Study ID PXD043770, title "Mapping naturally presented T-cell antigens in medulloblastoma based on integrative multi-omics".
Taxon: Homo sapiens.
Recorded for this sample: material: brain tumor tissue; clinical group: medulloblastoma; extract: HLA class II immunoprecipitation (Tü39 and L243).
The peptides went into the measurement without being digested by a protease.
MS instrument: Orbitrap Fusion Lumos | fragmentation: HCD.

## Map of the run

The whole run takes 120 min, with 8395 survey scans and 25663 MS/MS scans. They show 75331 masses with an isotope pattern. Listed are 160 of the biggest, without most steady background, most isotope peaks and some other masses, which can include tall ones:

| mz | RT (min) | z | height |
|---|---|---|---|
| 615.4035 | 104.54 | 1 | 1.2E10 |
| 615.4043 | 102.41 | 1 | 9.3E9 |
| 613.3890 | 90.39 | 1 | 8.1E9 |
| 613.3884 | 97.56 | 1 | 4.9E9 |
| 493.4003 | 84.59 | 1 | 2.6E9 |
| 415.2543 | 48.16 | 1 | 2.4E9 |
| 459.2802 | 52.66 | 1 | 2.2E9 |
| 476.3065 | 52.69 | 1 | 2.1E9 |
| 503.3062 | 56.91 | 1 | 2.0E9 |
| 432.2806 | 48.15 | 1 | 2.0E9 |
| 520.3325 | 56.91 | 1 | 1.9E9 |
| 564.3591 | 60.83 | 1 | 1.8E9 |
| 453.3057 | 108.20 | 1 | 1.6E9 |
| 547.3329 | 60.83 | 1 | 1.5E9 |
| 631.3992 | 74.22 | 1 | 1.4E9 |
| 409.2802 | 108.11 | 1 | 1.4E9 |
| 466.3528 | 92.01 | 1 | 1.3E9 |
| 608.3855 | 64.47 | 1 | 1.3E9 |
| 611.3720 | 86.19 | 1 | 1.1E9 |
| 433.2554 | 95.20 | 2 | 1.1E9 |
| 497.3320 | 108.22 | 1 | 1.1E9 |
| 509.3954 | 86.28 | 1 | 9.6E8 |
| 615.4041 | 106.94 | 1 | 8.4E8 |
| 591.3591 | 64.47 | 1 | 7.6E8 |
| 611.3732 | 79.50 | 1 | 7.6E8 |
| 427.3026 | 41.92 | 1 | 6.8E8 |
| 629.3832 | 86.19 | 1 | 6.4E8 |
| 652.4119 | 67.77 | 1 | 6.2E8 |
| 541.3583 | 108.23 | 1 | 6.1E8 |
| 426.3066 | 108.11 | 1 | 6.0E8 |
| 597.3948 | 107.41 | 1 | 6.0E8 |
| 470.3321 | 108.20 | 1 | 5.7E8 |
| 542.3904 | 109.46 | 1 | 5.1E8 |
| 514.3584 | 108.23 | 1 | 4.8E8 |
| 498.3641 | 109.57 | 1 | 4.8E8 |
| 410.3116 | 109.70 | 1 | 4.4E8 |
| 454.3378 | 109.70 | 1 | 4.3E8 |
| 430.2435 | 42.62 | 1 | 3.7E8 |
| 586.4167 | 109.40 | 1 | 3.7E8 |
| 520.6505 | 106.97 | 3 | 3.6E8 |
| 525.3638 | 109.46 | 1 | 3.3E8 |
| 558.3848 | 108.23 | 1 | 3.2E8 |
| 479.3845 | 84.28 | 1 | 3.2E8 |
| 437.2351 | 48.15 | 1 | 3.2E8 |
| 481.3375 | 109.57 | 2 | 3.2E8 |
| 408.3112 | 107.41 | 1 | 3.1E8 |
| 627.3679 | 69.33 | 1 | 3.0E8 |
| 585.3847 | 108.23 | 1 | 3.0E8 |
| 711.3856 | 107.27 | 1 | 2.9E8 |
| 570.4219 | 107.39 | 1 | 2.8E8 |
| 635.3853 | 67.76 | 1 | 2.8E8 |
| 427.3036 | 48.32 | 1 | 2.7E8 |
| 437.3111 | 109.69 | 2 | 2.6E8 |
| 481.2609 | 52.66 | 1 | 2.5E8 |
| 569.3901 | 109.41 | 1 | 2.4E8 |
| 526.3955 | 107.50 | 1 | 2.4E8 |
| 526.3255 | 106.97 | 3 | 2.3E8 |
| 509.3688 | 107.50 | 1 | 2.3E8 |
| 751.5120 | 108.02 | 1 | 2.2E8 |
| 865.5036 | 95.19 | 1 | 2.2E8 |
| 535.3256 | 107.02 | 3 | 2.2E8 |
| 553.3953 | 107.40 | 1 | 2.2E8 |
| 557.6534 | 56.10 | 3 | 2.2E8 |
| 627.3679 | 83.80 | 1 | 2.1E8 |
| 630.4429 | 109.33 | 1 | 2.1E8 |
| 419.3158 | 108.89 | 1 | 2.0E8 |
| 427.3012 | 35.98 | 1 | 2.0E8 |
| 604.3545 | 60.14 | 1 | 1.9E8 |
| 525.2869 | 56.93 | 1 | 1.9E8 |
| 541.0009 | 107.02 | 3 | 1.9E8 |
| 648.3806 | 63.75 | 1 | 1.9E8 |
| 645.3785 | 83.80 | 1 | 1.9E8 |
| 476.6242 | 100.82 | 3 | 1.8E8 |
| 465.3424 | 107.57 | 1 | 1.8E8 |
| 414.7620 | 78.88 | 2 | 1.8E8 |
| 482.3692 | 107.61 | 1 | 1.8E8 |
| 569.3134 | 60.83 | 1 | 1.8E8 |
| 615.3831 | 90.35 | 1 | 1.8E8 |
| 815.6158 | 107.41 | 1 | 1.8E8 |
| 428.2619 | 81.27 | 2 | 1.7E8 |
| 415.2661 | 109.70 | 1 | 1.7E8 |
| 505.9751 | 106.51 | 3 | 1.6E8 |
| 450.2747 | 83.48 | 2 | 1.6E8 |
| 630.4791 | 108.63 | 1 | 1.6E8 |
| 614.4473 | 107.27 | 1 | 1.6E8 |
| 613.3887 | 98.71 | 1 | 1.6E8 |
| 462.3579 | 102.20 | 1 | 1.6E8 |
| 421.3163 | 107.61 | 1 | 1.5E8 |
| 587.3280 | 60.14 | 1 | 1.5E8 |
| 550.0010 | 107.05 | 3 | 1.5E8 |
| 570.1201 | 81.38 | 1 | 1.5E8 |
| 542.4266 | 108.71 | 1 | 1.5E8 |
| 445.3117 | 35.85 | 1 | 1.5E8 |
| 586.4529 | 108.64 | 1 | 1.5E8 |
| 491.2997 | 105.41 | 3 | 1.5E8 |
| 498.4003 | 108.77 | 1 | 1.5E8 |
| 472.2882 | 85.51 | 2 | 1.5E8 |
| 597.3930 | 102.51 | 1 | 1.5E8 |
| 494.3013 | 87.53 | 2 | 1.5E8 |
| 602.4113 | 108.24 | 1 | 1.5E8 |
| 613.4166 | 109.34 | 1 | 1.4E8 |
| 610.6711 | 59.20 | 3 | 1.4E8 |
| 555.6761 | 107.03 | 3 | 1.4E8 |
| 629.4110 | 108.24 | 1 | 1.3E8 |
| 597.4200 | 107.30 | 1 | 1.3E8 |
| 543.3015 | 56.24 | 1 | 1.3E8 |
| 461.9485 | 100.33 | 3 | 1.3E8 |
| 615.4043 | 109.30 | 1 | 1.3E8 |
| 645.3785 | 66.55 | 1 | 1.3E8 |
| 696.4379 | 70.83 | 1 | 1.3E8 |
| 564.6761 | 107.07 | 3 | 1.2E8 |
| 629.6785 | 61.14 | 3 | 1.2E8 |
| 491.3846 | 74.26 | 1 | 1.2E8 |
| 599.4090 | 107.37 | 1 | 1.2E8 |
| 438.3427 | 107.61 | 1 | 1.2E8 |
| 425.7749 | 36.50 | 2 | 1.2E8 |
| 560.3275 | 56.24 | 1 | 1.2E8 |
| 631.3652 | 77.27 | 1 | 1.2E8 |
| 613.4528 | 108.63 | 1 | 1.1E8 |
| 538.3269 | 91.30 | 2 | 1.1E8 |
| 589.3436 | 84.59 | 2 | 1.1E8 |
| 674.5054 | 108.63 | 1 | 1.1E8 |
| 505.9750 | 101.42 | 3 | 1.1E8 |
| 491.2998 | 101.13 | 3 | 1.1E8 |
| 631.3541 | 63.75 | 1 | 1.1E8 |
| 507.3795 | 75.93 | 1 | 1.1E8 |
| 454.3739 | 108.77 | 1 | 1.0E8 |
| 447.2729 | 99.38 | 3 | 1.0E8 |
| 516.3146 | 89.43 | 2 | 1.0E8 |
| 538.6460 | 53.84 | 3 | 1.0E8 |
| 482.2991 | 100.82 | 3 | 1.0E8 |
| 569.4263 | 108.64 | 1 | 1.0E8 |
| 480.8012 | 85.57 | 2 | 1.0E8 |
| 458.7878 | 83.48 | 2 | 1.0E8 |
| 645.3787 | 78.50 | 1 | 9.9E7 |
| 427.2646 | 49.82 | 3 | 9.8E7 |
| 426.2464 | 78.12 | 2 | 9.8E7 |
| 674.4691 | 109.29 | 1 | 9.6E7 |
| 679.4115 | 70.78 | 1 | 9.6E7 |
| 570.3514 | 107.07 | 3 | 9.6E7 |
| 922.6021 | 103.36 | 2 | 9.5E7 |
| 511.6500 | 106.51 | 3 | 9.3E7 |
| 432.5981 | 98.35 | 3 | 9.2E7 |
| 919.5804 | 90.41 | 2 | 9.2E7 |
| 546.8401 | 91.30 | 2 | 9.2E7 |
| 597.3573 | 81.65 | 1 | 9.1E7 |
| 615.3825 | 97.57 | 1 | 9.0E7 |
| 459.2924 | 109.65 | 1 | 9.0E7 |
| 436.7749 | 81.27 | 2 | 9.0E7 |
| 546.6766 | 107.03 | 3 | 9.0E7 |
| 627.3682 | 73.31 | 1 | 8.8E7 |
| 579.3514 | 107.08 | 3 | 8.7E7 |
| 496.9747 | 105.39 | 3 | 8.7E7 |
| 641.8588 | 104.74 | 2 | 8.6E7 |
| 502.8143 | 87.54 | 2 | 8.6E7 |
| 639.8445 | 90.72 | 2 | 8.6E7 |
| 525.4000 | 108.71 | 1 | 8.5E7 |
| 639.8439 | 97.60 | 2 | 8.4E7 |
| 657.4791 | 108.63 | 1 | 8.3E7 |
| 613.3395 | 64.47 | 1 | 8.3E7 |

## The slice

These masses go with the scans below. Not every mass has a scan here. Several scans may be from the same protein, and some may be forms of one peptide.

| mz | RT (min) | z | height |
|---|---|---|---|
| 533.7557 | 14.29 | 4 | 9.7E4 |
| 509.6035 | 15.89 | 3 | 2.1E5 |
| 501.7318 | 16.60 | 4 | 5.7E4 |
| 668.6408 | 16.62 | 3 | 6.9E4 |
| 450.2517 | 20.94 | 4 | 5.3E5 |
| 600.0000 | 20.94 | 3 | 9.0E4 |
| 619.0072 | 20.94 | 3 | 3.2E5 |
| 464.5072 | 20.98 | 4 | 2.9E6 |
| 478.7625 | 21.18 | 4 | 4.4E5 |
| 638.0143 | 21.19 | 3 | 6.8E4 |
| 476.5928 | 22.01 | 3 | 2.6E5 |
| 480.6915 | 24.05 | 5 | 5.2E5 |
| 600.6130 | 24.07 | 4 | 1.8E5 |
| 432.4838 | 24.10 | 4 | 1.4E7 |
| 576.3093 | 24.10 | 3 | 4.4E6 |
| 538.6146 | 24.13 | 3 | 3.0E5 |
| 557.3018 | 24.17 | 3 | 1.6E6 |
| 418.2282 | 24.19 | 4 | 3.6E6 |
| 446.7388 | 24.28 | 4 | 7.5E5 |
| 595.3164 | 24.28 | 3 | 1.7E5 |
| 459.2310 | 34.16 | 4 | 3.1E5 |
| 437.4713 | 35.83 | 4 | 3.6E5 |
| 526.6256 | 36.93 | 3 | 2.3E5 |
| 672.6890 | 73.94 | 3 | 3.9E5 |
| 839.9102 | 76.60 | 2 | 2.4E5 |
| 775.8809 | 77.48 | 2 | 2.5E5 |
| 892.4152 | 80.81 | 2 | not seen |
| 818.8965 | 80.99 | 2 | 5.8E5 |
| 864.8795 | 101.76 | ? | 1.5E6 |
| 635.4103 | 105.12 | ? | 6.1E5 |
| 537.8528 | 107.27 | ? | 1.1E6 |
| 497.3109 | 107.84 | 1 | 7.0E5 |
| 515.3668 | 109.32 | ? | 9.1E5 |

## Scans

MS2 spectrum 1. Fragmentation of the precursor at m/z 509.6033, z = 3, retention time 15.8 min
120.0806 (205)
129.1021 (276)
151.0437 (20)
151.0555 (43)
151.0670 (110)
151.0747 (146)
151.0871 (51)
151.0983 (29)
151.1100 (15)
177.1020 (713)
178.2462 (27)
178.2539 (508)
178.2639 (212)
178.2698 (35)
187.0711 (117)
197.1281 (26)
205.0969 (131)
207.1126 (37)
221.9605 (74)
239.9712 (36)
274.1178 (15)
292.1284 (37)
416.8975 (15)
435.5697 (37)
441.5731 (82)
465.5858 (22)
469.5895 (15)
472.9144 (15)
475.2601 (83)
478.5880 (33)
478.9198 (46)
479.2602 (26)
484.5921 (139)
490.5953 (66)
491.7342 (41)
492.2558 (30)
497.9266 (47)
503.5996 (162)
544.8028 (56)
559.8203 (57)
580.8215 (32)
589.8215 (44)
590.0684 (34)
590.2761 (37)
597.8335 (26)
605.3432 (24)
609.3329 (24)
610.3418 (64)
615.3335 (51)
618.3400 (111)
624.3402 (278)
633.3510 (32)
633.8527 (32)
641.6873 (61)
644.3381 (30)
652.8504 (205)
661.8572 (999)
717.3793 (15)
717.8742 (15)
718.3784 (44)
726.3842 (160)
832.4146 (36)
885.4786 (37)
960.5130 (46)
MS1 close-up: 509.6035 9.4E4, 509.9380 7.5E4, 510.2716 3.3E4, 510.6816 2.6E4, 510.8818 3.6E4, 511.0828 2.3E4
Possible peptides:
* GFSFKKNKKEAGEG, probability 0.99
Peak assignments: y(6) (590.2761) | y(7) (718.3784) | y(8) (832.4146) | y(9) (960.5130) | y(10)++ (544.8028) | y(11)++ (618.3400) | y(12)+++ (441.5731) | y(13)+++ (490.5953) | b(2) (205.0969) | b(3) (292.1284) | b(10)++ (597.8335) | b(11)++ (633.3510) | b(12)++ (661.8572) | b(13)++ (726.3842) | y(2)-H2O (187.0711) | y(11)-H2O++ (609.3329) | b(3)-H2O (274.1178) | b(13)-H2O++ (717.3793) | b(13)-NH3++ (717.8742) | a(2) (177.1020) | parent-H2O+++ (503.5996) | immonium F (120.0806) | b(11)++ isotope (633.8527)

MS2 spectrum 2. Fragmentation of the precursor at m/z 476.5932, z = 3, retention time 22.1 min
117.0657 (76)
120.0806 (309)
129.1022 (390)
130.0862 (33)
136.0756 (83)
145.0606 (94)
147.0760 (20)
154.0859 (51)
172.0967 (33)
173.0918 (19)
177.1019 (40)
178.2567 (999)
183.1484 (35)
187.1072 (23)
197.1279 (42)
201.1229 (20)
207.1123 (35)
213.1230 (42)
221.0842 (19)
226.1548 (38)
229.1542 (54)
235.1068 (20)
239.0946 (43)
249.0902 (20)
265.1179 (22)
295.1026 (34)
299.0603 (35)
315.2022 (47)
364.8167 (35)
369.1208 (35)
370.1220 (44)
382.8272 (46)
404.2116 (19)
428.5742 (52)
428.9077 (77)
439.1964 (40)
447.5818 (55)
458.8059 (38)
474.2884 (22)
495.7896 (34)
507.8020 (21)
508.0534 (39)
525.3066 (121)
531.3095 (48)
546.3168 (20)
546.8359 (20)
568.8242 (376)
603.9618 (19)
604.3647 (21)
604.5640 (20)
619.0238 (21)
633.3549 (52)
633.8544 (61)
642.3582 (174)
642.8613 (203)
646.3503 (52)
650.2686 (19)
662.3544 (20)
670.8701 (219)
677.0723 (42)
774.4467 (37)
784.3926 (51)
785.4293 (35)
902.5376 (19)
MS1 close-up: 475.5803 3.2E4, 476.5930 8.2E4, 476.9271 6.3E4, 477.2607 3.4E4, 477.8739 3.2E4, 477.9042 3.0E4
Possible peptides:
* SGFSFKKNKKEAG, probability 0.99
Peak assignments: y(2) (147.0760) | y(4) (404.2116) | y(6) (646.3503) | y(7) (774.4467) | y(8) (902.5376) | y(9)++ (525.3066) | y(10)++ (568.8242) | y(11)++ (642.3582) | y(11)+++ (428.5742) | y(12)++ (670.8701) | y(12)+++ (447.5818) | b(2) (145.0606) | y(11)-H2O++ (633.3549) | y(12)-NH3++ (662.3544) | a(2) (117.0657) | internal GFSF (439.1964) | immonium F (120.0806) | y(11)+++ isotope (428.9077) | y(11)-H2O++ isotope (633.8544) | y(11)++ isotope (642.8613)

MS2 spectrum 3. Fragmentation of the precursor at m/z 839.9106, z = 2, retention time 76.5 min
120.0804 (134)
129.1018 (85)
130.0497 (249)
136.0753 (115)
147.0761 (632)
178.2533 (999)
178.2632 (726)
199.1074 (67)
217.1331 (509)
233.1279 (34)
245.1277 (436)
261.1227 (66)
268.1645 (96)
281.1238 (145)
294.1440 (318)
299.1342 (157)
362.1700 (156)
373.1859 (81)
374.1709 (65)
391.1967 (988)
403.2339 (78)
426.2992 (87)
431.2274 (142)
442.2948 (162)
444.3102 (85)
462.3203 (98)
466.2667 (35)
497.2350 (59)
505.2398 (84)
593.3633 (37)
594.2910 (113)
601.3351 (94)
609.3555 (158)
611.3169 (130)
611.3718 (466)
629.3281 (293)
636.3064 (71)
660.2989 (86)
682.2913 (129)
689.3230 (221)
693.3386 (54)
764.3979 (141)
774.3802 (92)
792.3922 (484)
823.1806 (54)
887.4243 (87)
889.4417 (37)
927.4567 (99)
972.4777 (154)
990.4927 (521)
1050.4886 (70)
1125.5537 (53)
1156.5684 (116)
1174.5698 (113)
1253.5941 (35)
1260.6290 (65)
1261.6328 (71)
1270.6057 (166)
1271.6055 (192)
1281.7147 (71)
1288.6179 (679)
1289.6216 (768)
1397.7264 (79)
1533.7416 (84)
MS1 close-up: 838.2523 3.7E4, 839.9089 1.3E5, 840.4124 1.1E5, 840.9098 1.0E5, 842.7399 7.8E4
Possible peptides:
* YPTPGLYPTPSNPFQ, probability 0.99
Peak assignments: y(1) (147.0761) | y(2) (294.1440) | y(3) (391.1967) | y(4) (505.2398) | y(6) (689.3230) | y(8) (887.4243) | y(9) (1050.4886) | b(2) (261.1227) | b(3) (362.1700) | b(6) (629.3281) | b(7) (792.3922) | b(8) (889.4417) | b(9) (990.4927) | b(11) (1174.5698) | b(12) (1288.6179) | y(1)-NH3 (130.0497) | y(3)-H2O (373.1859) | y(3)-NH3 (374.1709) | b(6)-H2O (611.3169) | b(7)-H2O (774.3802) | b(9)-H2O (972.4777) | b(11)-H2O (1156.5684) | b(12)-H2O (1270.6057) | a(2) (233.1279) | a(6) (601.3351) | a(7) (764.3979) | a(12) (1260.6290) | internal PT (199.1074) | internal PF-CO (217.1331) | internal PF (245.1277) | internal PGL (268.1645) | internal PSN-H2O (281.1238) | internal PSN (299.1342) | internal PGLY (431.2274) | internal PTPGL (466.2667) | internal PTPSN (497.2350) | internal PTPSNP (594.2910) | immonium F (120.0804) | immonium Y (136.0753) | a(12) isotope (1261.6328) | b(12)-H2O isotope (1271.6055) | b(12) isotope (1289.6216)

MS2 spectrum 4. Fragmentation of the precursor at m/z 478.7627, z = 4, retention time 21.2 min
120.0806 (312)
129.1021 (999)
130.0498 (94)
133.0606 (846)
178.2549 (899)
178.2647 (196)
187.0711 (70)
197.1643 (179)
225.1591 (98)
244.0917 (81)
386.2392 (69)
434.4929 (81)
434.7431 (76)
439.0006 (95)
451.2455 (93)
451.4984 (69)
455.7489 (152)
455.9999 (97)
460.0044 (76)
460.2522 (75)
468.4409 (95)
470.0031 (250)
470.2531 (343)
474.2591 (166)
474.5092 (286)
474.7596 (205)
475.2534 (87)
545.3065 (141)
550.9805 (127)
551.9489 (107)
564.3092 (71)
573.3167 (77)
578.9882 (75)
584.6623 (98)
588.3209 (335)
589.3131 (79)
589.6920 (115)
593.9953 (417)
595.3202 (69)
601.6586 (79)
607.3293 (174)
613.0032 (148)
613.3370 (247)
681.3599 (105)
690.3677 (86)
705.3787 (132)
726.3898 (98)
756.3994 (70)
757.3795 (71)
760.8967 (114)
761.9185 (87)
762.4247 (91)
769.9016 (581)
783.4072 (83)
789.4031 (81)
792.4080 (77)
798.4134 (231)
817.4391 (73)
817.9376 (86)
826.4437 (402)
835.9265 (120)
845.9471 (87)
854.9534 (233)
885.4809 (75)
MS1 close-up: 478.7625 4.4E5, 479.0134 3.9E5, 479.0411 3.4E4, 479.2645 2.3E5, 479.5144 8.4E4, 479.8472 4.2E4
Possible peptides:
* KLSGFSFKKNKKEAGEGG, probability 0.99
Peak assignments: y(2) (133.0606) | y(11)++ (573.3167) | y(13)++ (690.3677) | y(15)++ (792.4080) | y(16)++ (835.9265) | y(17)+++ (595.3202) | b(4) (386.2392) | b(15)+++ (550.9805) | b(16)+++ (593.9953) | b(17)+++ (613.0032) | y(3)-H2O (244.0917) | y(8)-H2O (757.3795) | y(11)-H2O++ (564.3092) | y(13)-H2O++ (681.3599) | y(15)-H2O++ (783.4072) | b(2)-NH3 (225.1591) | parent-H2O++++ (474.2591) | parent-NH3++++ (474.5092) | immonium F (120.0806) | parent-NH3++++ isotope (474.7596) | b(17)+++ isotope (613.3370)

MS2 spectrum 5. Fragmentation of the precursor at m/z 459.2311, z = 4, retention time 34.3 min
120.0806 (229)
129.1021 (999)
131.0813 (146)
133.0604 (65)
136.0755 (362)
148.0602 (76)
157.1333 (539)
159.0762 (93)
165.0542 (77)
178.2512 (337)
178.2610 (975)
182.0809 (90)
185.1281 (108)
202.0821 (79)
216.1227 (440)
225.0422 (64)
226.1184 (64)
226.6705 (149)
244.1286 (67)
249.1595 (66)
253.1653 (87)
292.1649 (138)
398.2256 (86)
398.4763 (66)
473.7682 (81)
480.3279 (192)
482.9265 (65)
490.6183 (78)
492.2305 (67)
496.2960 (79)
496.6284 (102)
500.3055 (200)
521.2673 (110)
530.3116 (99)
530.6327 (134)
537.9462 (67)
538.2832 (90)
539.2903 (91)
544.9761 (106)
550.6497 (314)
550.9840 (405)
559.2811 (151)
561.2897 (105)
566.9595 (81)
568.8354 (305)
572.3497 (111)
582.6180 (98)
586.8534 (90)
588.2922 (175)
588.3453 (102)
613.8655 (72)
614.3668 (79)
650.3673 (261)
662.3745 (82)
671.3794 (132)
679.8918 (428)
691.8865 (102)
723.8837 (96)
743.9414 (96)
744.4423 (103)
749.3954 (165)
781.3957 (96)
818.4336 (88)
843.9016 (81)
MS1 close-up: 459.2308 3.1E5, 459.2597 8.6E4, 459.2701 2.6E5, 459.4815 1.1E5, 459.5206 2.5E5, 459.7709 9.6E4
Possible peptides:
* ASNDM[+15.9949]YHSRALQVVRA, probability 0.99
Peak assignments: y(5) (572.3497) | y(9)++ (500.3055) | y(10)++ (568.8354) | y(11)++ (650.3673) | y(12)++ (723.8837) | y(12)+++ (482.9265) | y(13)++ (781.3957) | y(13)+++ (521.2673) | y(14)+++ (559.2811) | y(15)+++ (588.2922) | b(2) (159.0762) | y(12)-CH4SO++ (691.8865) | y(13)-CH4SO++ (749.3954) | a(2) (131.0813) | immonium Y (136.0755)

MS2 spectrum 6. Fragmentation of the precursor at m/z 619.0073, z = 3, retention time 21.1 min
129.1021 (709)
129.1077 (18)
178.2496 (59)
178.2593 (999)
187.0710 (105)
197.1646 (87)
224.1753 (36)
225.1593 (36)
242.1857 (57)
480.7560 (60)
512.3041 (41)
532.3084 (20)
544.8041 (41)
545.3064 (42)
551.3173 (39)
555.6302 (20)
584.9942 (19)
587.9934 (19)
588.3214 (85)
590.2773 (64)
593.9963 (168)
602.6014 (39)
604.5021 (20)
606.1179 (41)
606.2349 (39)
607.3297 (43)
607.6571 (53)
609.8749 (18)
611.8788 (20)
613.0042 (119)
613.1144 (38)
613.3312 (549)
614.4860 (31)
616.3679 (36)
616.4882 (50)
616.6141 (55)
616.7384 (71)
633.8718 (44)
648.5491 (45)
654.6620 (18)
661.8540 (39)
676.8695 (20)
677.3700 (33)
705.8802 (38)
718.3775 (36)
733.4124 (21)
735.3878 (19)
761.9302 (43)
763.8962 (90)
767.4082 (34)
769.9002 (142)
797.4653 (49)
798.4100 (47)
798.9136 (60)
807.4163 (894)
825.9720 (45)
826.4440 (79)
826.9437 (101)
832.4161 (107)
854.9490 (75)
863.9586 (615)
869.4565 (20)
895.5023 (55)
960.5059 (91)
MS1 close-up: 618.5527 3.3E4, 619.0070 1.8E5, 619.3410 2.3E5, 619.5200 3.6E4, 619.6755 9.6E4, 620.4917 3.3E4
Against scan 4, this peptide measures about 57.02 Da lighter. Shifted by that mass, divided by the ion's charge: scan 4's y(11)++ to 544.8041 (y(10)++ here), y(13)++ to 661.8540 (y(12)++ here), y(15)++ to 763.8962 (y(14)++ here), y(16)++ to 807.4163 (y(15)++ here).
Possible peptides:
* KLSGFSFKKNKKEAGEG, probability 0.99
Peak assignments: y(6) (590.2773) | y(7) (718.3775) | y(8) (832.4161) | y(9) (960.5059) | y(9)++ (480.7560) | y(10)++ (544.8041) | y(12)++ (661.8540) | y(13)++ (735.3878) | y(14)++ (763.8962) | y(15)++ (807.4163) | y(16)++ (863.9586) | b(2) (242.1857) | b(7) (767.4082) | b(8) (895.5023) | b(9)++ (512.3041) | b(13)++ (761.9302) | b(14)++ (797.4653) | b(15)++ (825.9720) | y(2)-H2O (187.0710) | y(15)-H2O++ (798.4100) | y(15)-NH3++ (798.9136) | y(16)-H2O++ (854.9490) | b(2)-H2O (224.1753) | b(2)-NH3 (225.1593) | parent-H2O+++ (613.0042) | parent-NH3+++ (613.3312) | y(10)++ isotope (545.3064)

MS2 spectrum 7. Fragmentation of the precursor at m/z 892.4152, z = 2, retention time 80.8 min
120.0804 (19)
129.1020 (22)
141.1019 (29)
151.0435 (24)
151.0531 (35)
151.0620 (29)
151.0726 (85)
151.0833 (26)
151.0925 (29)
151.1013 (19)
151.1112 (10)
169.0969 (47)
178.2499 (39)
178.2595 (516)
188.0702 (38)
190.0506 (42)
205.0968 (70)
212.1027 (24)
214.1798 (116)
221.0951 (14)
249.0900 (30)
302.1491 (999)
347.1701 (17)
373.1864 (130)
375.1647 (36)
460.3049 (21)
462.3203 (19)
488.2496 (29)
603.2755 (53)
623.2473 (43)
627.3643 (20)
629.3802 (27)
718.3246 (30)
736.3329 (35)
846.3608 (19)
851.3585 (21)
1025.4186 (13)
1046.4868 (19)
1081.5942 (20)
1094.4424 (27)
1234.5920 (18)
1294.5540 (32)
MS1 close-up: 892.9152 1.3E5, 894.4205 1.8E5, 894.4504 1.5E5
Possible peptides:
* M[+15.9949]TPNYIDSSSLSVAPW, probability 0.99
Peak assignments: y(1) (205.0968) | y(2) (302.1491) | y(3) (373.1864) | b(2) (249.0900) | b(5) (623.2473) | b(6) (736.3329) | b(7) (851.3585) | b(9) (1025.4186) | b(6)-H2O (718.3246) | b(10)-H2O (1094.4424) | b(12)-H2O (1294.5540) | a(2) (221.0951) | internal AP-CO (141.1019) | internal AP (169.0969) | internal PN (212.1027) | internal PNY (375.1647) | internal PNYI (488.2496) | internal PNYID (603.2755)

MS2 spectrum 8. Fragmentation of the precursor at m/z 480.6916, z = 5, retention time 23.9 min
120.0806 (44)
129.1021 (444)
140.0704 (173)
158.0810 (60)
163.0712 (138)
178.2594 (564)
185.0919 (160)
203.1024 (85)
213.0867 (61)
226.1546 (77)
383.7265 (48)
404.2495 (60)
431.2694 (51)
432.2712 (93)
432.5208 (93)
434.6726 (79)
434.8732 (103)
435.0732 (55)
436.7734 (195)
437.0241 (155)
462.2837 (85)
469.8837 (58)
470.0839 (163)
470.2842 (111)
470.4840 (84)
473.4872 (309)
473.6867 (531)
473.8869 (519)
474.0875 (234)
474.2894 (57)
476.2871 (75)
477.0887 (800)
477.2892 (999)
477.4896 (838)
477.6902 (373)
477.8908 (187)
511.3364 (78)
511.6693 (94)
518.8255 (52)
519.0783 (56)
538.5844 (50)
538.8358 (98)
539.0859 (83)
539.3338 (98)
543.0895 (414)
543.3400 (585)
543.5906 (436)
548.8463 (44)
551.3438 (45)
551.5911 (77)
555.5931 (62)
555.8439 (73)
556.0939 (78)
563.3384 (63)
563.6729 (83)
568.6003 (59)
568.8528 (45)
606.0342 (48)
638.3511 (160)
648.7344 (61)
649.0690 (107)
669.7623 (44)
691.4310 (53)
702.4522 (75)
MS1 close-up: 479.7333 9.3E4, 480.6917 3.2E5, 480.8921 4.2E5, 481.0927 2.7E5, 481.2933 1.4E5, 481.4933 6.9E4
Possible peptides:
* ETPKKKKKRFSFKKSFKLSG, probability 0.90
Peak assignments: y(2) (163.0712) | y(4) (404.2495) | y(6) (638.3511) | y(7)++ (383.7265) | y(14)+++ (563.3384) | y(15)+++ (606.0342) | y(16)+++ (648.7344) | y(17)+++ (691.4310) | y(18)^5 (434.6726) | b(2)-H2O (213.0867) | a(2) (203.1024) | parent-H2O^5 (477.0887) | parent-NH3^5 (477.2892) | internal KRF (432.2712) | internal SFKL (476.2871) | immonium F (120.0806) | y(18)^5 isotope (434.8732) | y(18)^5 2nd isotope (435.0732) | parent-NH3^5 isotope (477.4896) | parent-NH3^5 2nd isotope (477.6902) | parent-NH3^5 3rd isotope (477.8908) | y(14)+++ isotope (563.6729) | y(16)+++ isotope (649.0690)

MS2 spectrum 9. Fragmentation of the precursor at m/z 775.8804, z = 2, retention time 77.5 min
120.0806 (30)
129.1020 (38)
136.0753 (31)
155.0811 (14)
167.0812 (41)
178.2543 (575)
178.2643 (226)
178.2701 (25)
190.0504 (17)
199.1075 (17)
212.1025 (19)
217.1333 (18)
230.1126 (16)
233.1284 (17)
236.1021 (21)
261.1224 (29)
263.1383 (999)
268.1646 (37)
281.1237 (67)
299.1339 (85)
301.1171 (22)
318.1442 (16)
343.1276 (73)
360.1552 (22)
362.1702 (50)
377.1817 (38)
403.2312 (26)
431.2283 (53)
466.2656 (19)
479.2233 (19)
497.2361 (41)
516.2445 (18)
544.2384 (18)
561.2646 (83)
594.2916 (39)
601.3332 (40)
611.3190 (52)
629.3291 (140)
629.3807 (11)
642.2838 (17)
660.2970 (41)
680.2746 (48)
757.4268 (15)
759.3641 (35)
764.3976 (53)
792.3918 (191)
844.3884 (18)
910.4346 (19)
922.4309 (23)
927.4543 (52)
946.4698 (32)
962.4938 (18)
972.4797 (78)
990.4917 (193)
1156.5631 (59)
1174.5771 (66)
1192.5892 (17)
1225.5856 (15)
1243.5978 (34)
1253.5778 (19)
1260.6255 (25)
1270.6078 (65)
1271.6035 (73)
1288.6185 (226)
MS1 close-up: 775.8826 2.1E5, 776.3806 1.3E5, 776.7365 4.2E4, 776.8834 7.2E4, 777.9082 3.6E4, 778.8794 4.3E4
Relative to scan 3, this peptide measures about 128.06 Da lighter. Shared peaks include scan 3's b(2), b(3), b(6), b(7), b(9), b(11) and b(12). Moved by the same mass: that scan's y(3) to 263.1383 (y(2) here), y(4) to 377.1817 (y(3) here), y(6) to 561.2646 (y(5) here), y(8) to 759.3641 (y(7) here), y(9) to 922.4309 (y(8) here).
Possible peptides:
* YPTPGLYPTPSNPF, probability 0.99
Peak assignments: y(2) (263.1383) | y(3) (377.1817) | y(5) (561.2646) | y(7) (759.3641) | y(8) (922.4309) | b(2) (261.1224) | b(3) (362.1702) | b(5) (516.2445) | b(6) (629.3291) | b(7) (792.3918) | b(9) (990.4917) | b(11) (1174.5771) | b(12) (1288.6185) | y(3)-NH3 (360.1552) | y(5)-NH3 (544.2384) | b(6)-H2O (611.3190) | b(9)-H2O (972.4797) | b(11)-H2O (1156.5631) | b(12)-H2O (1270.6078) | b(12)-NH3 (1271.6035) | a(2) (233.1284) | a(6) (601.3332) | a(7) (764.3976) | a(9) (962.4938) | a(12) (1260.6255) | internal PG (155.0811) | internal PT (199.1075) | internal NP (212.1025) | internal PGL (268.1646) | internal PSN-H2O (281.1237) | internal PSN (299.1339) | internal PGLY (431.2283) | internal PTPGL (466.2656) | internal PTPSN (497.2361) | internal PTPSNP (594.2916) | immonium F (120.0806) | immonium Y (136.0753)

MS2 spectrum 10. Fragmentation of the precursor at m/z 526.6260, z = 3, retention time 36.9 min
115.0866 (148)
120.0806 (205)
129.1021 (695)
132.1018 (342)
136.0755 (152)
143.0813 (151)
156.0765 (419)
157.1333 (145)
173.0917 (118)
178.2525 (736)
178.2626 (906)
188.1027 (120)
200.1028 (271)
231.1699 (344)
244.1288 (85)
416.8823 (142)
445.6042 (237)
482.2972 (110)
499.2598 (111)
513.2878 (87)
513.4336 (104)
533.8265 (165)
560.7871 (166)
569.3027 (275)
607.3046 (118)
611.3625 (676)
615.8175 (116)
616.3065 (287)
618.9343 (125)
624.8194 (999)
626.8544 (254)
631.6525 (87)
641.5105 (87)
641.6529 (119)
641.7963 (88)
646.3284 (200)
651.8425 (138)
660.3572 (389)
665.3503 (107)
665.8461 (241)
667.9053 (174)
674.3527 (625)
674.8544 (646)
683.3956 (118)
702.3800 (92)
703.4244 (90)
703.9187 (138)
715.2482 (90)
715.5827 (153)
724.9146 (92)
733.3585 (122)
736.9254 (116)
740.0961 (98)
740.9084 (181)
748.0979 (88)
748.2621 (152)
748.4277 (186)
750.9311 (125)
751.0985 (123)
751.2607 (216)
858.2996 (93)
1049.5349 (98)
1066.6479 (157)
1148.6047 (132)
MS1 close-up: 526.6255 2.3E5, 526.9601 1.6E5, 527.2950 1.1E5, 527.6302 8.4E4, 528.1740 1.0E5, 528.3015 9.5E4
Possible peptides:
* AQKGNFSKTSAQVVL, probability 0.99
Peak assignments: y(1) (132.1018) | y(2) (231.1699) | b(2) (200.1028) | b(5) (499.2598) | b(6) (646.3284) | b(7) (733.3585) | b(10) (1049.5349) | b(11)++ (560.7871) | b(12)++ (624.8194) | b(13)++ (674.3527) | b(12)-H2O++ (615.8175) | b(12)-NH3++ (616.3065) | b(13)-H2O++ (665.3503) | b(13)-NH3++ (665.8461) | immonium F (120.0806) | b(13)++ isotope (674.8544)

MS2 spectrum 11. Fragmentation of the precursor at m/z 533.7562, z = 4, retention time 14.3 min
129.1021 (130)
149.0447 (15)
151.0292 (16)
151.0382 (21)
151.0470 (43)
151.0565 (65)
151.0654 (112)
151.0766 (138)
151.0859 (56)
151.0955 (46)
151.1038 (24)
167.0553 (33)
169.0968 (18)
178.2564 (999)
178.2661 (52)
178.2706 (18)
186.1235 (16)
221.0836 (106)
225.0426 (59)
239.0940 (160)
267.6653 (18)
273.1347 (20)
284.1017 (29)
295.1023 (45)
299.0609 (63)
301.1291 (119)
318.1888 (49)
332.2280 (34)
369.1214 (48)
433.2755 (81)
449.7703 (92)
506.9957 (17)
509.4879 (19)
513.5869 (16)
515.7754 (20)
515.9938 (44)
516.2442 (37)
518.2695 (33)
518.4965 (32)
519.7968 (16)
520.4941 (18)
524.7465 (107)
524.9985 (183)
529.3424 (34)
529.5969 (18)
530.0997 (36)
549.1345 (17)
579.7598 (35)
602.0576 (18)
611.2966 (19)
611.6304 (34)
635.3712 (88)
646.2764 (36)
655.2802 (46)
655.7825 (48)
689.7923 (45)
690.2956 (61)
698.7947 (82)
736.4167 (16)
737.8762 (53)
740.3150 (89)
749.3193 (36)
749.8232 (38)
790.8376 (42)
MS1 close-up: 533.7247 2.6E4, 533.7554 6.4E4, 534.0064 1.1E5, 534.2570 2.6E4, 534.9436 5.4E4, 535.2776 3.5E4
Possible peptides:
* YHGDGQSYRGTSSTTTTGKK, probability 0.90
Peak assignments: y(3) (332.2280) | y(4) (433.2755) | y(5)++ (267.6653) | y(6) (635.3712) | y(6)++ (318.1888) | y(7) (736.4167) | y(14)++ (737.8762) | y(18)+++ (611.2966) | b(2) (301.1291) | b(2)++ (151.0654) | b(12)++ (655.2802) | b(13)++ (698.7947) | b(14)++ (749.3193) | y(1)-H2O (129.1021) | b(12)-H2O++ (646.2764) | b(13)-H2O++ (689.7923) | b(14)-H2O++ (740.3150) | b(15)-H2O++ (790.8376) | a(2) (273.1347) | y(18)+++ isotope (611.6304) | b(12)++ isotope (655.7825) | b(13)-H2O++ isotope (690.2956) | b(14)++ isotope (749.8232)

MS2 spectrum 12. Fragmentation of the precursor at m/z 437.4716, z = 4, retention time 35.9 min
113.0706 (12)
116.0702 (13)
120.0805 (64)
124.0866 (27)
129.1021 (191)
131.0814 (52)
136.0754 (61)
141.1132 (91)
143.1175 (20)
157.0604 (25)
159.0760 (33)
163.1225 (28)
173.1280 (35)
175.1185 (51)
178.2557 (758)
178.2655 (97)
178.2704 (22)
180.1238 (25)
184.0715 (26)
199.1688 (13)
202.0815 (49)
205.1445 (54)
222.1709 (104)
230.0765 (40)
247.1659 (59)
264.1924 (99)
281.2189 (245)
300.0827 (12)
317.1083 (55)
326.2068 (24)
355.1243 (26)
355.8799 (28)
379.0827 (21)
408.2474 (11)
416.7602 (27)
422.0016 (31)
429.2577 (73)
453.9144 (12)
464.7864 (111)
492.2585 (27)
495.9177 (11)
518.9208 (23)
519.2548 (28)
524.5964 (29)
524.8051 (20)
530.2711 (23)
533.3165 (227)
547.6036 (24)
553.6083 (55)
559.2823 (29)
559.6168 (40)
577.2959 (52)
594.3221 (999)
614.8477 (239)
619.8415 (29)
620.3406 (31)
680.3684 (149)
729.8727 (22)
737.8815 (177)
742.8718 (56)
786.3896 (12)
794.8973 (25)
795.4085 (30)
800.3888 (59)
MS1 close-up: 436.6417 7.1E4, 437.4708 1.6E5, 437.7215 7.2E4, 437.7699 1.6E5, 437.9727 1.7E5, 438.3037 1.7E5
Compared with scan 5, this peptide measures about 87.04 Da lighter. Shared peaks include scan 5's b(2). Moved by the same mass, divided by the ion's charge: that scan's y(12)++ to 680.3684 (y(11)++ here), y(12)+++ to 453.9144 (y(11)+++ here), y(13)++ to 737.8815 (y(12)++ here), y(13)+++ to 492.2585 (y(12)+++ here), y(14)+++ to 530.2711 (y(13)+++ here).
Possible peptides:
* ASNDMYHSRALQVVR, probability 0.99
Peak assignments: y(1) (175.1185) | y(8)++ (464.7864) | y(9)++ (533.3165) | y(9)+++ (355.8799) | y(10)++ (614.8477) | y(11)++ (680.3684) | y(11)+++ (453.9144) | y(12)++ (737.8815) | y(12)+++ (492.2585) | y(13)++ (794.8973) | y(13)+++ (530.2711) | y(14)+++ (559.2823) | b(2) (159.0760) | y(9)-NH3++ (524.8051) | y(13)-NH3++ (786.3896) | a(2) (131.0814) | internal SND (317.1083) | immonium Y (136.0754) | y(14)+++ isotope (559.6168)

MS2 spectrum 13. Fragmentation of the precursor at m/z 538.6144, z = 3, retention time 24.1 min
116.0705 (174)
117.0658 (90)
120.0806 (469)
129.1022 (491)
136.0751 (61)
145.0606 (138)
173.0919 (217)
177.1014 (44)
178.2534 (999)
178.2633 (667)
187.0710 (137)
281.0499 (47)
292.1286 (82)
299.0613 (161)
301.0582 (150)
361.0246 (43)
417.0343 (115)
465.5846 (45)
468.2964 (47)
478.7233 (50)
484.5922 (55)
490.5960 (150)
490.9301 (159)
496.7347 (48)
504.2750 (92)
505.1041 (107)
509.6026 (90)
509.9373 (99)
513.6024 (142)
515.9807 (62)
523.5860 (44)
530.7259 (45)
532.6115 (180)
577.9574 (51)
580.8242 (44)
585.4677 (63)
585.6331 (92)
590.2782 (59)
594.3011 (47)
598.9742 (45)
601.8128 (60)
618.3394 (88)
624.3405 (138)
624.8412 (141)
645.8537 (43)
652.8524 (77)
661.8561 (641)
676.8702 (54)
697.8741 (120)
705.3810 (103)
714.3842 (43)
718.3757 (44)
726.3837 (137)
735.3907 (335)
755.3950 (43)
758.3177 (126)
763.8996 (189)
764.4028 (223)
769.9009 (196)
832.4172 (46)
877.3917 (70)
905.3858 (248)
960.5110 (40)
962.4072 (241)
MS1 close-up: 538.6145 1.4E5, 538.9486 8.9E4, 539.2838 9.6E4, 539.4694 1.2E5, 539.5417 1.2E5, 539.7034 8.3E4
Against scan 1, the neutral mass is about 87.03 Da heavier. Shared peaks include that scan's y(6), y(7), y(8), y(9), y(11)++ and y(13)+++. Moved by the same mass, divided by the ion's charge: scan 1's b(2) to 292.1286 (b(3) here), b(11)++ to 676.8702 (b(12)++ here), b(12)++ to 705.3810 (b(13)++ here), b(13)++ to 769.9009 (b(14)++ here).
Possible peptides:
* SGFSFKKNKKEAGEG, probability 0.99
Peak assignments: y(6) (590.2782) | y(7) (718.3757) | y(8) (832.4172) | y(9) (960.5110) | y(11)++ (618.3394) | y(12)++ (661.8561) | y(13)++ (735.3907) | y(13)+++ (490.5960) | y(14)++ (763.8996) | y(14)+++ (509.6026) | b(2) (145.0606) | b(3) (292.1286) | b(12)++ (676.8702) | b(13)++ (705.3810) | b(14)++ (769.9009) | y(2)-H2O (187.0710) | y(12)-H2O++ (652.8524) | y(13)-H2O++ (726.3837) | y(14)-NH3++ (755.3950) | b(7)-H2O (764.4028) | a(2) (117.0658) | parent-H2O+++ (532.6115) | immonium F (120.0806) | y(13)+++ isotope (490.9301) | y(14)+++ isotope (509.9373)

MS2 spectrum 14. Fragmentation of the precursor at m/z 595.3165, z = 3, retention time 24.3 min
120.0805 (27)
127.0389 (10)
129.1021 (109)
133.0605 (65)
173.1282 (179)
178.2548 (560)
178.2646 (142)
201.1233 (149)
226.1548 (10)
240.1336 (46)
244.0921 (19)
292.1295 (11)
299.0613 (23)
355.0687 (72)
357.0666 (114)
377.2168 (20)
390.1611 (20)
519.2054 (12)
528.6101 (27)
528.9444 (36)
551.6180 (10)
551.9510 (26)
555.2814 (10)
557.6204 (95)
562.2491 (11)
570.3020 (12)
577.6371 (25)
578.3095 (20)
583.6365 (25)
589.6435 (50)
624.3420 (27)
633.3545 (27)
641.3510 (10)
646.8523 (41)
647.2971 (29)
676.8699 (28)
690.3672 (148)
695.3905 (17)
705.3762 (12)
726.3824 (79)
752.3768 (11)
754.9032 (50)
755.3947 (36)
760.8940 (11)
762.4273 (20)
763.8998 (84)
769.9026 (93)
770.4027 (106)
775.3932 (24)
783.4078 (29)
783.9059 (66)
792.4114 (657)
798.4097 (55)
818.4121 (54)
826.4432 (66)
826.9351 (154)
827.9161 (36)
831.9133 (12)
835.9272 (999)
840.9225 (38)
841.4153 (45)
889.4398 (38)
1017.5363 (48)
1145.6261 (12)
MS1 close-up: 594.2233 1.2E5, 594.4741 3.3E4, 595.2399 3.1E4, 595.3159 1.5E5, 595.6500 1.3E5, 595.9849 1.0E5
Relative to scan 4, the neutral mass is about 128.09 Da lighter. The peaks in common include scan 4's y(2), y(13)++, y(15)++ and y(16)++.
Possible peptides:
* LSGFSFKKNKKEAGEGG, probability 0.99
Peak assignments: y(2) (133.0605) | y(5) (390.1611) | y(6) (519.2054) | y(7) (647.2971) | y(8) (775.3932) | y(9) (889.4398) | y(10) (1017.5363) | y(11) (1145.6261) | y(12)++ (646.8523) | y(13)++ (690.3672) | y(14)++ (763.8998) | y(15)++ (792.4114) | y(15)+++ (528.6101) | y(16)++ (835.9272) | y(16)+++ (557.6204) | b(2) (201.1233) | b(15)++ (826.4432) | y(3)-H2O (244.0921) | y(14)-NH3++ (755.3947) | y(15)-H2O++ (783.4078) | y(15)-NH3++ (783.9059) | b(3)-H2O (240.1336) | a(2) (173.1282) | parent-NH3+++ (589.6435) | internal SGF (292.1295) | immonium F (120.0805) | y(15)+++ isotope (528.9444)

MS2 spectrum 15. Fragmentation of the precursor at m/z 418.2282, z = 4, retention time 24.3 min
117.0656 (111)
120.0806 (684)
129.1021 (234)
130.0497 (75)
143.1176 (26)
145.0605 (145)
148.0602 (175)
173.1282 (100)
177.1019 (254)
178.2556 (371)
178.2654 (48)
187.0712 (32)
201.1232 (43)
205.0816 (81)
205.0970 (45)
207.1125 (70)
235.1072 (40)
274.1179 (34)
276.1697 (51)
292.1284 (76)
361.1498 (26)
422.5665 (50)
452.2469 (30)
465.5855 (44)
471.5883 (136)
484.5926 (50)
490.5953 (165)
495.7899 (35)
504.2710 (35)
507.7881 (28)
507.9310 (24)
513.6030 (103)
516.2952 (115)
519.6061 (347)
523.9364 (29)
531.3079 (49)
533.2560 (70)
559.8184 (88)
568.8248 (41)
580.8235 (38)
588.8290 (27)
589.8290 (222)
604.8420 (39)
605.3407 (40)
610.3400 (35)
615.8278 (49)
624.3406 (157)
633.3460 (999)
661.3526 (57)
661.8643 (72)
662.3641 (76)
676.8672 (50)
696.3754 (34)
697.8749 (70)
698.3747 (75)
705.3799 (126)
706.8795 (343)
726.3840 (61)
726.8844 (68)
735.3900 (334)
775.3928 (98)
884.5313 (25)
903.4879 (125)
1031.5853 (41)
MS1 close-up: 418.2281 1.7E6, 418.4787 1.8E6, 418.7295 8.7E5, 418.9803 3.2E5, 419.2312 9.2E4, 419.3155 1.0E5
Compared with scan 14, this peptide measures about 114.04 Da lighter. The peaks in common include scan 14's b(2). Moved by the same mass: that scan's y(7) to 533.2560 (y(5) here), y(8) to 661.3526 (y(6) here), y(9) to 775.3928 (y(7) here), y(10) to 903.4879 (y(8) here), y(11) to 1031.5853 (y(9) here).
Possible peptides:
* LSGFSFKKNKKEAGE, probability 0.99
Peak assignments: y(1) (148.0602) | y(2) (205.0816) | y(5) (533.2560) | y(6) (661.3526) | y(7) (775.3928) | y(8) (903.4879) | y(8)++ (452.2469) | y(9) (1031.5853) | y(9)++ (516.2952) | y(10)++ (589.8290) | y(11)++ (633.3460) | y(11)+++ (422.5665) | y(12)++ (706.8795) | y(12)+++ (471.5883) | y(13)++ (735.3900) | y(13)+++ (490.5953) | y(14)+++ (519.6061) | b(2) (201.1232) | y(1)-H2O (130.0497) | y(2)-H2O (187.0712) | y(10)-H2O++ (580.8235) | y(11)-H2O++ (624.3406) | y(12)-H2O++ (697.8749) | y(13)-H2O++ (726.3840) | a(2) (173.1282) | internal SG-CO (117.0656) | internal SG (145.0605) | internal GF-CO (177.1019) | internal GF (205.0970) | internal FS-CO (207.1125) | internal FS (235.1072) | internal SGF-H2O (274.1179) | internal FK (276.1697) | internal SGF (292.1284) | immonium F (120.0806) | y(12)-H2O++ isotope (698.3747) | y(13)-H2O++ isotope (726.8844)

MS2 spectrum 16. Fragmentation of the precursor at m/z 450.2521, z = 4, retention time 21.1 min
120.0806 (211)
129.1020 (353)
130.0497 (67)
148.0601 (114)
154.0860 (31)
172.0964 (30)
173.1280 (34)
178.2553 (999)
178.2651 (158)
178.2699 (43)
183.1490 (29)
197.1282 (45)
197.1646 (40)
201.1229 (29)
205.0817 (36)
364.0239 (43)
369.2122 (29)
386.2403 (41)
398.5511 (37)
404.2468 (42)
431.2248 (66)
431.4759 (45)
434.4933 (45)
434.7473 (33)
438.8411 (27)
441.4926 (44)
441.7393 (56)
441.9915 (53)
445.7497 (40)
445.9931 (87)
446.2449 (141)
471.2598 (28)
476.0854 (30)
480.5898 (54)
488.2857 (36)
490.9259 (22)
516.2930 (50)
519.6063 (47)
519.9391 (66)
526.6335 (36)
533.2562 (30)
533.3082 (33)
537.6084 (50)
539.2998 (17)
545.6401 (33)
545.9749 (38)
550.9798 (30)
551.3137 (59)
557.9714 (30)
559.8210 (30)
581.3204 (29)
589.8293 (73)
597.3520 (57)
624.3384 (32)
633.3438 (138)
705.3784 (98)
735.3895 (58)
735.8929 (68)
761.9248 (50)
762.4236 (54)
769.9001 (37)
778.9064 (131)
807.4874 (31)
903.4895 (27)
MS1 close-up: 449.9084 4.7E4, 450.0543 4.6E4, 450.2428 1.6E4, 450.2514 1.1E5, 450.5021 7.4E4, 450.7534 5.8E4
Against scan 6, this peptide measures about 57.02 Da lighter. Moved by the same mass, divided by the ion's charge: scan 6's y(6) to 533.2562 (y(5) here), y(9) to 903.4895 (y(8) here), y(10)++ to 516.2930 (y(9)++ here), y(12)++ to 633.3438 (y(11)++ here), y(14)++ to 735.3895 (y(13)++ here).
Possible peptides:
* KLSGFSFKKNKKEAGE, probability 0.99
Peak assignments: y(1) (148.0601) | y(2) (205.0817) | y(5) (533.2562) | y(8) (903.4895) | y(9)++ (516.2930) | y(10)++ (589.8293) | y(11)++ (633.3438) | y(13)++ (735.3895) | y(14)++ (778.9064) | y(14)+++ (519.6063) | b(4) (386.2403) | b(5) (533.3082) | b(15)+++ (550.9798) | y(1)-H2O (130.0497) | y(10)-NH3++ (581.3204) | y(11)-H2O++ (624.3384) | y(14)-H2O++ (769.9001) | b(4)-NH3 (369.2122) | parent-H2O++++ (445.7497) | parent-NH3++++ (445.9931) | immonium F (120.0806) | parent-NH3++++ isotope (446.2449) | y(14)+++ isotope (519.9391) | b(15)+++ isotope (551.3137) | y(13)++ isotope (735.8929)

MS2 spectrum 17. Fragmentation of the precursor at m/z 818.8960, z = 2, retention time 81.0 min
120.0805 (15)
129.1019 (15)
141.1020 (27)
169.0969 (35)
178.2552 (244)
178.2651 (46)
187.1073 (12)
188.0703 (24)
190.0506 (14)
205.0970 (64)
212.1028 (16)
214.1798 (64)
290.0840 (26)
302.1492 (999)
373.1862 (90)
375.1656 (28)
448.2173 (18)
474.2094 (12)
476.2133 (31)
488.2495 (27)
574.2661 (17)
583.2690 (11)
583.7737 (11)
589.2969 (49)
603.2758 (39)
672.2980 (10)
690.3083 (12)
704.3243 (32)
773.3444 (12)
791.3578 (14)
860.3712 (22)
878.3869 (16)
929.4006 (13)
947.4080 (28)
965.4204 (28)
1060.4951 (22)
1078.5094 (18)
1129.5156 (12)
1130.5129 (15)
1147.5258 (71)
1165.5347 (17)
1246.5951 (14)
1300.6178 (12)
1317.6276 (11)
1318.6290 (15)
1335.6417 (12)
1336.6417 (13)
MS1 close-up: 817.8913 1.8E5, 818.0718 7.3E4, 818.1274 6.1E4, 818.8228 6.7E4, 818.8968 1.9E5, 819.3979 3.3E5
Relative to scan 7, this peptide measures about 147.04 Da lighter. Shared peaks include scan 7's y(1), y(2) and y(3). Shifted by that mass: scan 7's b(5) to 476.2133 (b(4) here), b(6) to 589.2969 (b(5) here), b(7) to 704.3243 (b(6) here), b(9) to 878.3869 (b(8) here).
Possible peptides:
* TPNYIDSSSLSVAPW, probability 0.99
Peak assignments: y(1) (205.0970) | y(2) (302.1492) | y(3) (373.1862) | b(4) (476.2133) | b(5) (589.2969) | b(6) (704.3243) | b(7) (791.3578) | b(8) (878.3869) | b(9) (965.4204) | b(10) (1078.5094) | b(11) (1165.5347) | b(13) (1335.6417) | b(7)-H2O (773.3444) | b(8)-H2O (860.3712) | b(9)-H2O (947.4080) | b(10)-H2O (1060.4951) | b(11)-H2O (1147.5258) | b(12)-H2O (1246.5951) | b(13)-H2O (1317.6276) | a(4) (448.2173) | internal AP-CO (141.1020) | internal AP (169.0969) | internal SV (187.1073) | internal PN (212.1028) | internal PNY (375.1656) | internal PNYI (488.2495) | internal PNYID (603.2758) | internal PNYIDS (690.3083) | b(13)-H2O isotope (1318.6290) | b(13) isotope (1336.6417)

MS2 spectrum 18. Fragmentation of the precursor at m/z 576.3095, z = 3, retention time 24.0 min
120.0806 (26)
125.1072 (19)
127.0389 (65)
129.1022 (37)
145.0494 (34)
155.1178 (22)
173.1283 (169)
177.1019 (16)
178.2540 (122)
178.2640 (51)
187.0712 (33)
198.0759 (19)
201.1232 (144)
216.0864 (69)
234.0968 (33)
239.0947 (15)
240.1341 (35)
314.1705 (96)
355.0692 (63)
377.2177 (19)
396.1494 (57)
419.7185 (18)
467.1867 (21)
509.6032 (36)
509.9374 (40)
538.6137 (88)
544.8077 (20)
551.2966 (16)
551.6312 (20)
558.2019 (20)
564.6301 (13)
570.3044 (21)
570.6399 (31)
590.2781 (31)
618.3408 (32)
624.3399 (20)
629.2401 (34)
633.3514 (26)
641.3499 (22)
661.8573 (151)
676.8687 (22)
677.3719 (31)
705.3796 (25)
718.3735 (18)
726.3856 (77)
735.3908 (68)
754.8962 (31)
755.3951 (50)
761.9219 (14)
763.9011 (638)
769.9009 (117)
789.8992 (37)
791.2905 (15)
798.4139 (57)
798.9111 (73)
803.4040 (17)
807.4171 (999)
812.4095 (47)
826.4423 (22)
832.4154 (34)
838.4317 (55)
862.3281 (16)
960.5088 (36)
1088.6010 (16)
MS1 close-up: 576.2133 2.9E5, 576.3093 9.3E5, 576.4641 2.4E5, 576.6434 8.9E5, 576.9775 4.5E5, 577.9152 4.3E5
Relative to scan 14, this peptide measures about 57.02 Da lighter. Shared peaks include that scan's b(2) and b(15)++. Moved by the same mass: scan 14's y(7) to 590.2781 (y(6) here), y(8) to 718.3735 (y(7) here), y(9) to 832.4154 (y(8) here), y(10) to 960.5088 (y(9) here), y(11) to 1088.6010 (y(10) here).
Possible peptides:
* LSGFSFKKNKKEAGEG, probability 0.99
Peak assignments: y(6) (590.2781) | y(7) (718.3735) | y(8) (832.4154) | y(9) (960.5088) | y(10) (1088.6010) | y(10)++ (544.8077) | y(11)++ (618.3408) | y(12)++ (661.8573) | y(13)++ (735.3908) | y(14)++ (763.9011) | y(14)+++ (509.6032) | y(15)++ (807.4171) | y(15)+++ (538.6137) | b(2) (201.1232) | b(14)++ (761.9219) | b(15)++ (826.4423) | y(2)-H2O (187.0712) | y(13)-H2O++ (726.3856) | y(14)-H2O++ (754.8962) | y(14)-NH3++ (755.3951) | y(15)-H2O++ (798.4139) | y(15)-NH3++ (798.9111) | b(3)-H2O (240.1341) | a(2) (173.1283) | parent-H2O+++ (570.3044) | immonium F (120.0806) | y(14)+++ isotope (509.9374) | parent-H2O+++ isotope (570.6399)

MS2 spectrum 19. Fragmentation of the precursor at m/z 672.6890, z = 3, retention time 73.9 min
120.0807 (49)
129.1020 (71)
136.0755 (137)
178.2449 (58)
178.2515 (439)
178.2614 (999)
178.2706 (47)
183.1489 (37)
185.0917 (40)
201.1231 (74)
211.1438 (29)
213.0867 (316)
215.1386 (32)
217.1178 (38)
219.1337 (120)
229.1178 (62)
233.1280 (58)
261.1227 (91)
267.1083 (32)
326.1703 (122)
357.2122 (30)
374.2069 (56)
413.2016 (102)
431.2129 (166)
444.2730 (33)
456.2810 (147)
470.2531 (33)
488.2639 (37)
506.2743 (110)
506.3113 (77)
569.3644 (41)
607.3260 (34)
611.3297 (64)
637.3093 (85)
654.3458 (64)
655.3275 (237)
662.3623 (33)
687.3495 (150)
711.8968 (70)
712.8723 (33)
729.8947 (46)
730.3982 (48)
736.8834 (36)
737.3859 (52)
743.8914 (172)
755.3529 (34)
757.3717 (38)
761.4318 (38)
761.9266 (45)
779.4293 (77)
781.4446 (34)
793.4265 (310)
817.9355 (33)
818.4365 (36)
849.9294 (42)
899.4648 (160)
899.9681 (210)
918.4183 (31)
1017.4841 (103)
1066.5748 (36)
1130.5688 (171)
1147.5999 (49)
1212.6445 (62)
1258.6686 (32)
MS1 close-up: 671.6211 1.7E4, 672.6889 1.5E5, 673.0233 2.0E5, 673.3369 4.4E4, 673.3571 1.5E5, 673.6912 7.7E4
Possible peptides:
* YPLPHM[+15.9949]YVIKDLVPDLS, probability 0.99
Peak assignments: y(2) (219.1337) | y(4) (431.2129) | b(2) (261.1227) | b(3) (374.2069) | b(6) (755.3529) | b(7) (918.4183) | b(8) (1017.4841) | b(9) (1130.5688) | b(10) (1258.6686) | b(11)++ (687.3495) | b(12)++ (743.8914) | b(13)++ (793.4265) | b(15)++ (899.4648) | y(2)-H2O (201.1231) | y(4)-H2O (413.2016) | b(9)-CH4SO (1066.5748) | a(2) (233.1280) | internal PDL (326.1703) | internal IKD (357.2122) | internal VIKD (456.2810) | internal PHM[+15.9949]YVI (757.3717) | immonium Y (136.0755) | b(15)++ isotope (899.9681)

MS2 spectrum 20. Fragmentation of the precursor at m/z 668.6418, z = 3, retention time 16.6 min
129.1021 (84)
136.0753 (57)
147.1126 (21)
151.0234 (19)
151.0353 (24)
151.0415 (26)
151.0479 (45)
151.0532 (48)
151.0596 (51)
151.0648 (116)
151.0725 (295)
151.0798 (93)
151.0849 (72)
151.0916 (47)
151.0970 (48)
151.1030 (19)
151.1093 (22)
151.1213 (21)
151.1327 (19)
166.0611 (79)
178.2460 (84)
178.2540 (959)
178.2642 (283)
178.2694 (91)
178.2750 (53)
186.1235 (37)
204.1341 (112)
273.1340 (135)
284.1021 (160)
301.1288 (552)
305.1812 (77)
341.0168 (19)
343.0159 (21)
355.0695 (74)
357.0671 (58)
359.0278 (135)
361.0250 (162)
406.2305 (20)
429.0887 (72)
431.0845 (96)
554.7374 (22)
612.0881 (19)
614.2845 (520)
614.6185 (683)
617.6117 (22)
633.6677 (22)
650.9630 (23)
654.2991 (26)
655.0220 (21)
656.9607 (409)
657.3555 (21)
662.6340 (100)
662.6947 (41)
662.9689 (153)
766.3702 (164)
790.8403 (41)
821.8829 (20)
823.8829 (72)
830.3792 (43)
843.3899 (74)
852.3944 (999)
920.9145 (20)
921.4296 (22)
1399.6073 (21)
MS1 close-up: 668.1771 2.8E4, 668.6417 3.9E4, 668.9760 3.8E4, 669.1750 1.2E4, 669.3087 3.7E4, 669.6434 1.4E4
Compared with scan 11, the neutral mass is about 128.09 Da lighter. Recurring here: that scan's b(2). Shifted by that mass: scan 11's y(3) to 204.1341 (y(2) here), y(4) to 305.1812 (y(3) here).
Possible peptides:
* YHGDGQSYRGTSSTTTTGK, probability 0.90
Peak assignments: y(1) (147.1126) | y(2) (204.1341) | y(3) (305.1812) | y(4) (406.2305) | y(15)++ (766.3702) | y(16)++ (823.8829) | y(17)++ (852.3944) | y(18)+++ (614.2845) | b(2) (301.1288) | y(1)-H2O (129.1021) | y(2)-H2O (186.1235) | y(17)-H2O++ (843.3899) | b(15)-H2O++ (790.8403) | a(2) (273.1340) | parent-H2O+++ (662.6340) | parent-NH3+++ (662.9689) | immonium Y (136.0753) | y(18)+++ isotope (614.6185)

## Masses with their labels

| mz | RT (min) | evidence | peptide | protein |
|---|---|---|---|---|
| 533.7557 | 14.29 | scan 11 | YHGDGQSYRGTSSTTTTGKK | PLG |
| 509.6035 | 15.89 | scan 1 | GFSFKKNKKEAGEG | MARCKS |
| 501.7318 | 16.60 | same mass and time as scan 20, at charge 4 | YHGDGQSYRGTSSTTTTGK | PLG |
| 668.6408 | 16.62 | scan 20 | YHGDGQSYRGTSSTTTTGK | PLG |
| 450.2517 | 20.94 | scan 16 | KLSGFSFKKNKKEAGE | MARCKS |
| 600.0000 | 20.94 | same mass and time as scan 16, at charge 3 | KLSGFSFKKNKKEAGE | MARCKS |
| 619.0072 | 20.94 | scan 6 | KLSGFSFKKNKKEAGEG | MARCKS |
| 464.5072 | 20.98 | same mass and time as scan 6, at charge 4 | KLSGFSFKKNKKEAGEG | MARCKS |
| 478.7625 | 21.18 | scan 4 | KLSGFSFKKNKKEAGEGG | MARCKS |
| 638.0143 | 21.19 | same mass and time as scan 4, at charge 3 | KLSGFSFKKNKKEAGEGG | MARCKS |
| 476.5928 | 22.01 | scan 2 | SGFSFKKNKKEAG | MARCKS |
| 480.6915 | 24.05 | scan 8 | ETPKKKKKRFSFKKSFKLSG | MARCKS |
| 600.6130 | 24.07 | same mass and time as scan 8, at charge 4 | ETPKKKKKRFSFKKSFKLSG | MARCKS |
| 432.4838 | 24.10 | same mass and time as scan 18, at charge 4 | LSGFSFKKNKKEAGEG | MARCKS |
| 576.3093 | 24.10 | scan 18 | LSGFSFKKNKKEAGEG | MARCKS |
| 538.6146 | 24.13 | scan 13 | SGFSFKKNKKEAGEG | MARCKS |
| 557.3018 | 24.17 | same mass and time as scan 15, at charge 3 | LSGFSFKKNKKEAGE | MARCKS |
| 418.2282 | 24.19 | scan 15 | LSGFSFKKNKKEAGE | MARCKS |
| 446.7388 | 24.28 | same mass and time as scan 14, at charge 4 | LSGFSFKKNKKEAGEGG | MARCKS |
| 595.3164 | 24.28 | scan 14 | LSGFSFKKNKKEAGEGG | MARCKS |
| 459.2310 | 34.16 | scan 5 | ASNDM[+15.9949]YHSRALQVVRA | CST3 |
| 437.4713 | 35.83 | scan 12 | ASNDMYHSRALQVVR | CST3 |
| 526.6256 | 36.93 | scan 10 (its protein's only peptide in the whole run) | AQKGNFSKTSAQVVL | CKAP5 (rests on one peptide) |
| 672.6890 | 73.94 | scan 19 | YPLPHM[+15.9949]YVIKDLVPDLS | SDHB |
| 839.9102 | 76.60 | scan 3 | YPTPGLYPTPSNPFQ | MAPK1IP1L |
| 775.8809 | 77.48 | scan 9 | YPTPGLYPTPSNPF | MAPK1IP1L |
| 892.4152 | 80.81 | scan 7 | M[+15.9949]TPNYIDSSSLSVAPW | GFRA1 |
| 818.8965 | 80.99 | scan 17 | TPNYIDSSSLSVAPW | GFRA1 |
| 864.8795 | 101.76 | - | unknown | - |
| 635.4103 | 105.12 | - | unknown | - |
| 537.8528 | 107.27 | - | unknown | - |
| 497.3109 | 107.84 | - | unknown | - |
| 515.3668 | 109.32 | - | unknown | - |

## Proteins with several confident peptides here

- Scans 1, 2, 4, 6, 8, 13, 14, 15, 16 and 18: 10 peptides of Myristoylated alanine-rich C-kinase substrate (MARCKS, P29966). These scans cover residues 149-182 of its 332 residues.
- Scans 3 and 9: 2 peptides of MAPK-interacting and spindle-stabilizing protein-like (MAPK1IP1L, Q8NDC0). These scans cover residues 212-226 of its 245 residues.
- Scans 5 and 12: 2 peptides of Cystatin-C (CST3, P01034). These scans cover residues 63-78 of its 146 residues.
- Scans 7 and 17: 2 peptides of GDNF family receptor alpha-1 (GFRA1, P56159). These scans cover residues 297-312 of its 465 residues.
- Scans 11 and 20: 2 peptides of Plasminogen (PLG, P00747). These scans cover residues 378-397 of its 810 residues.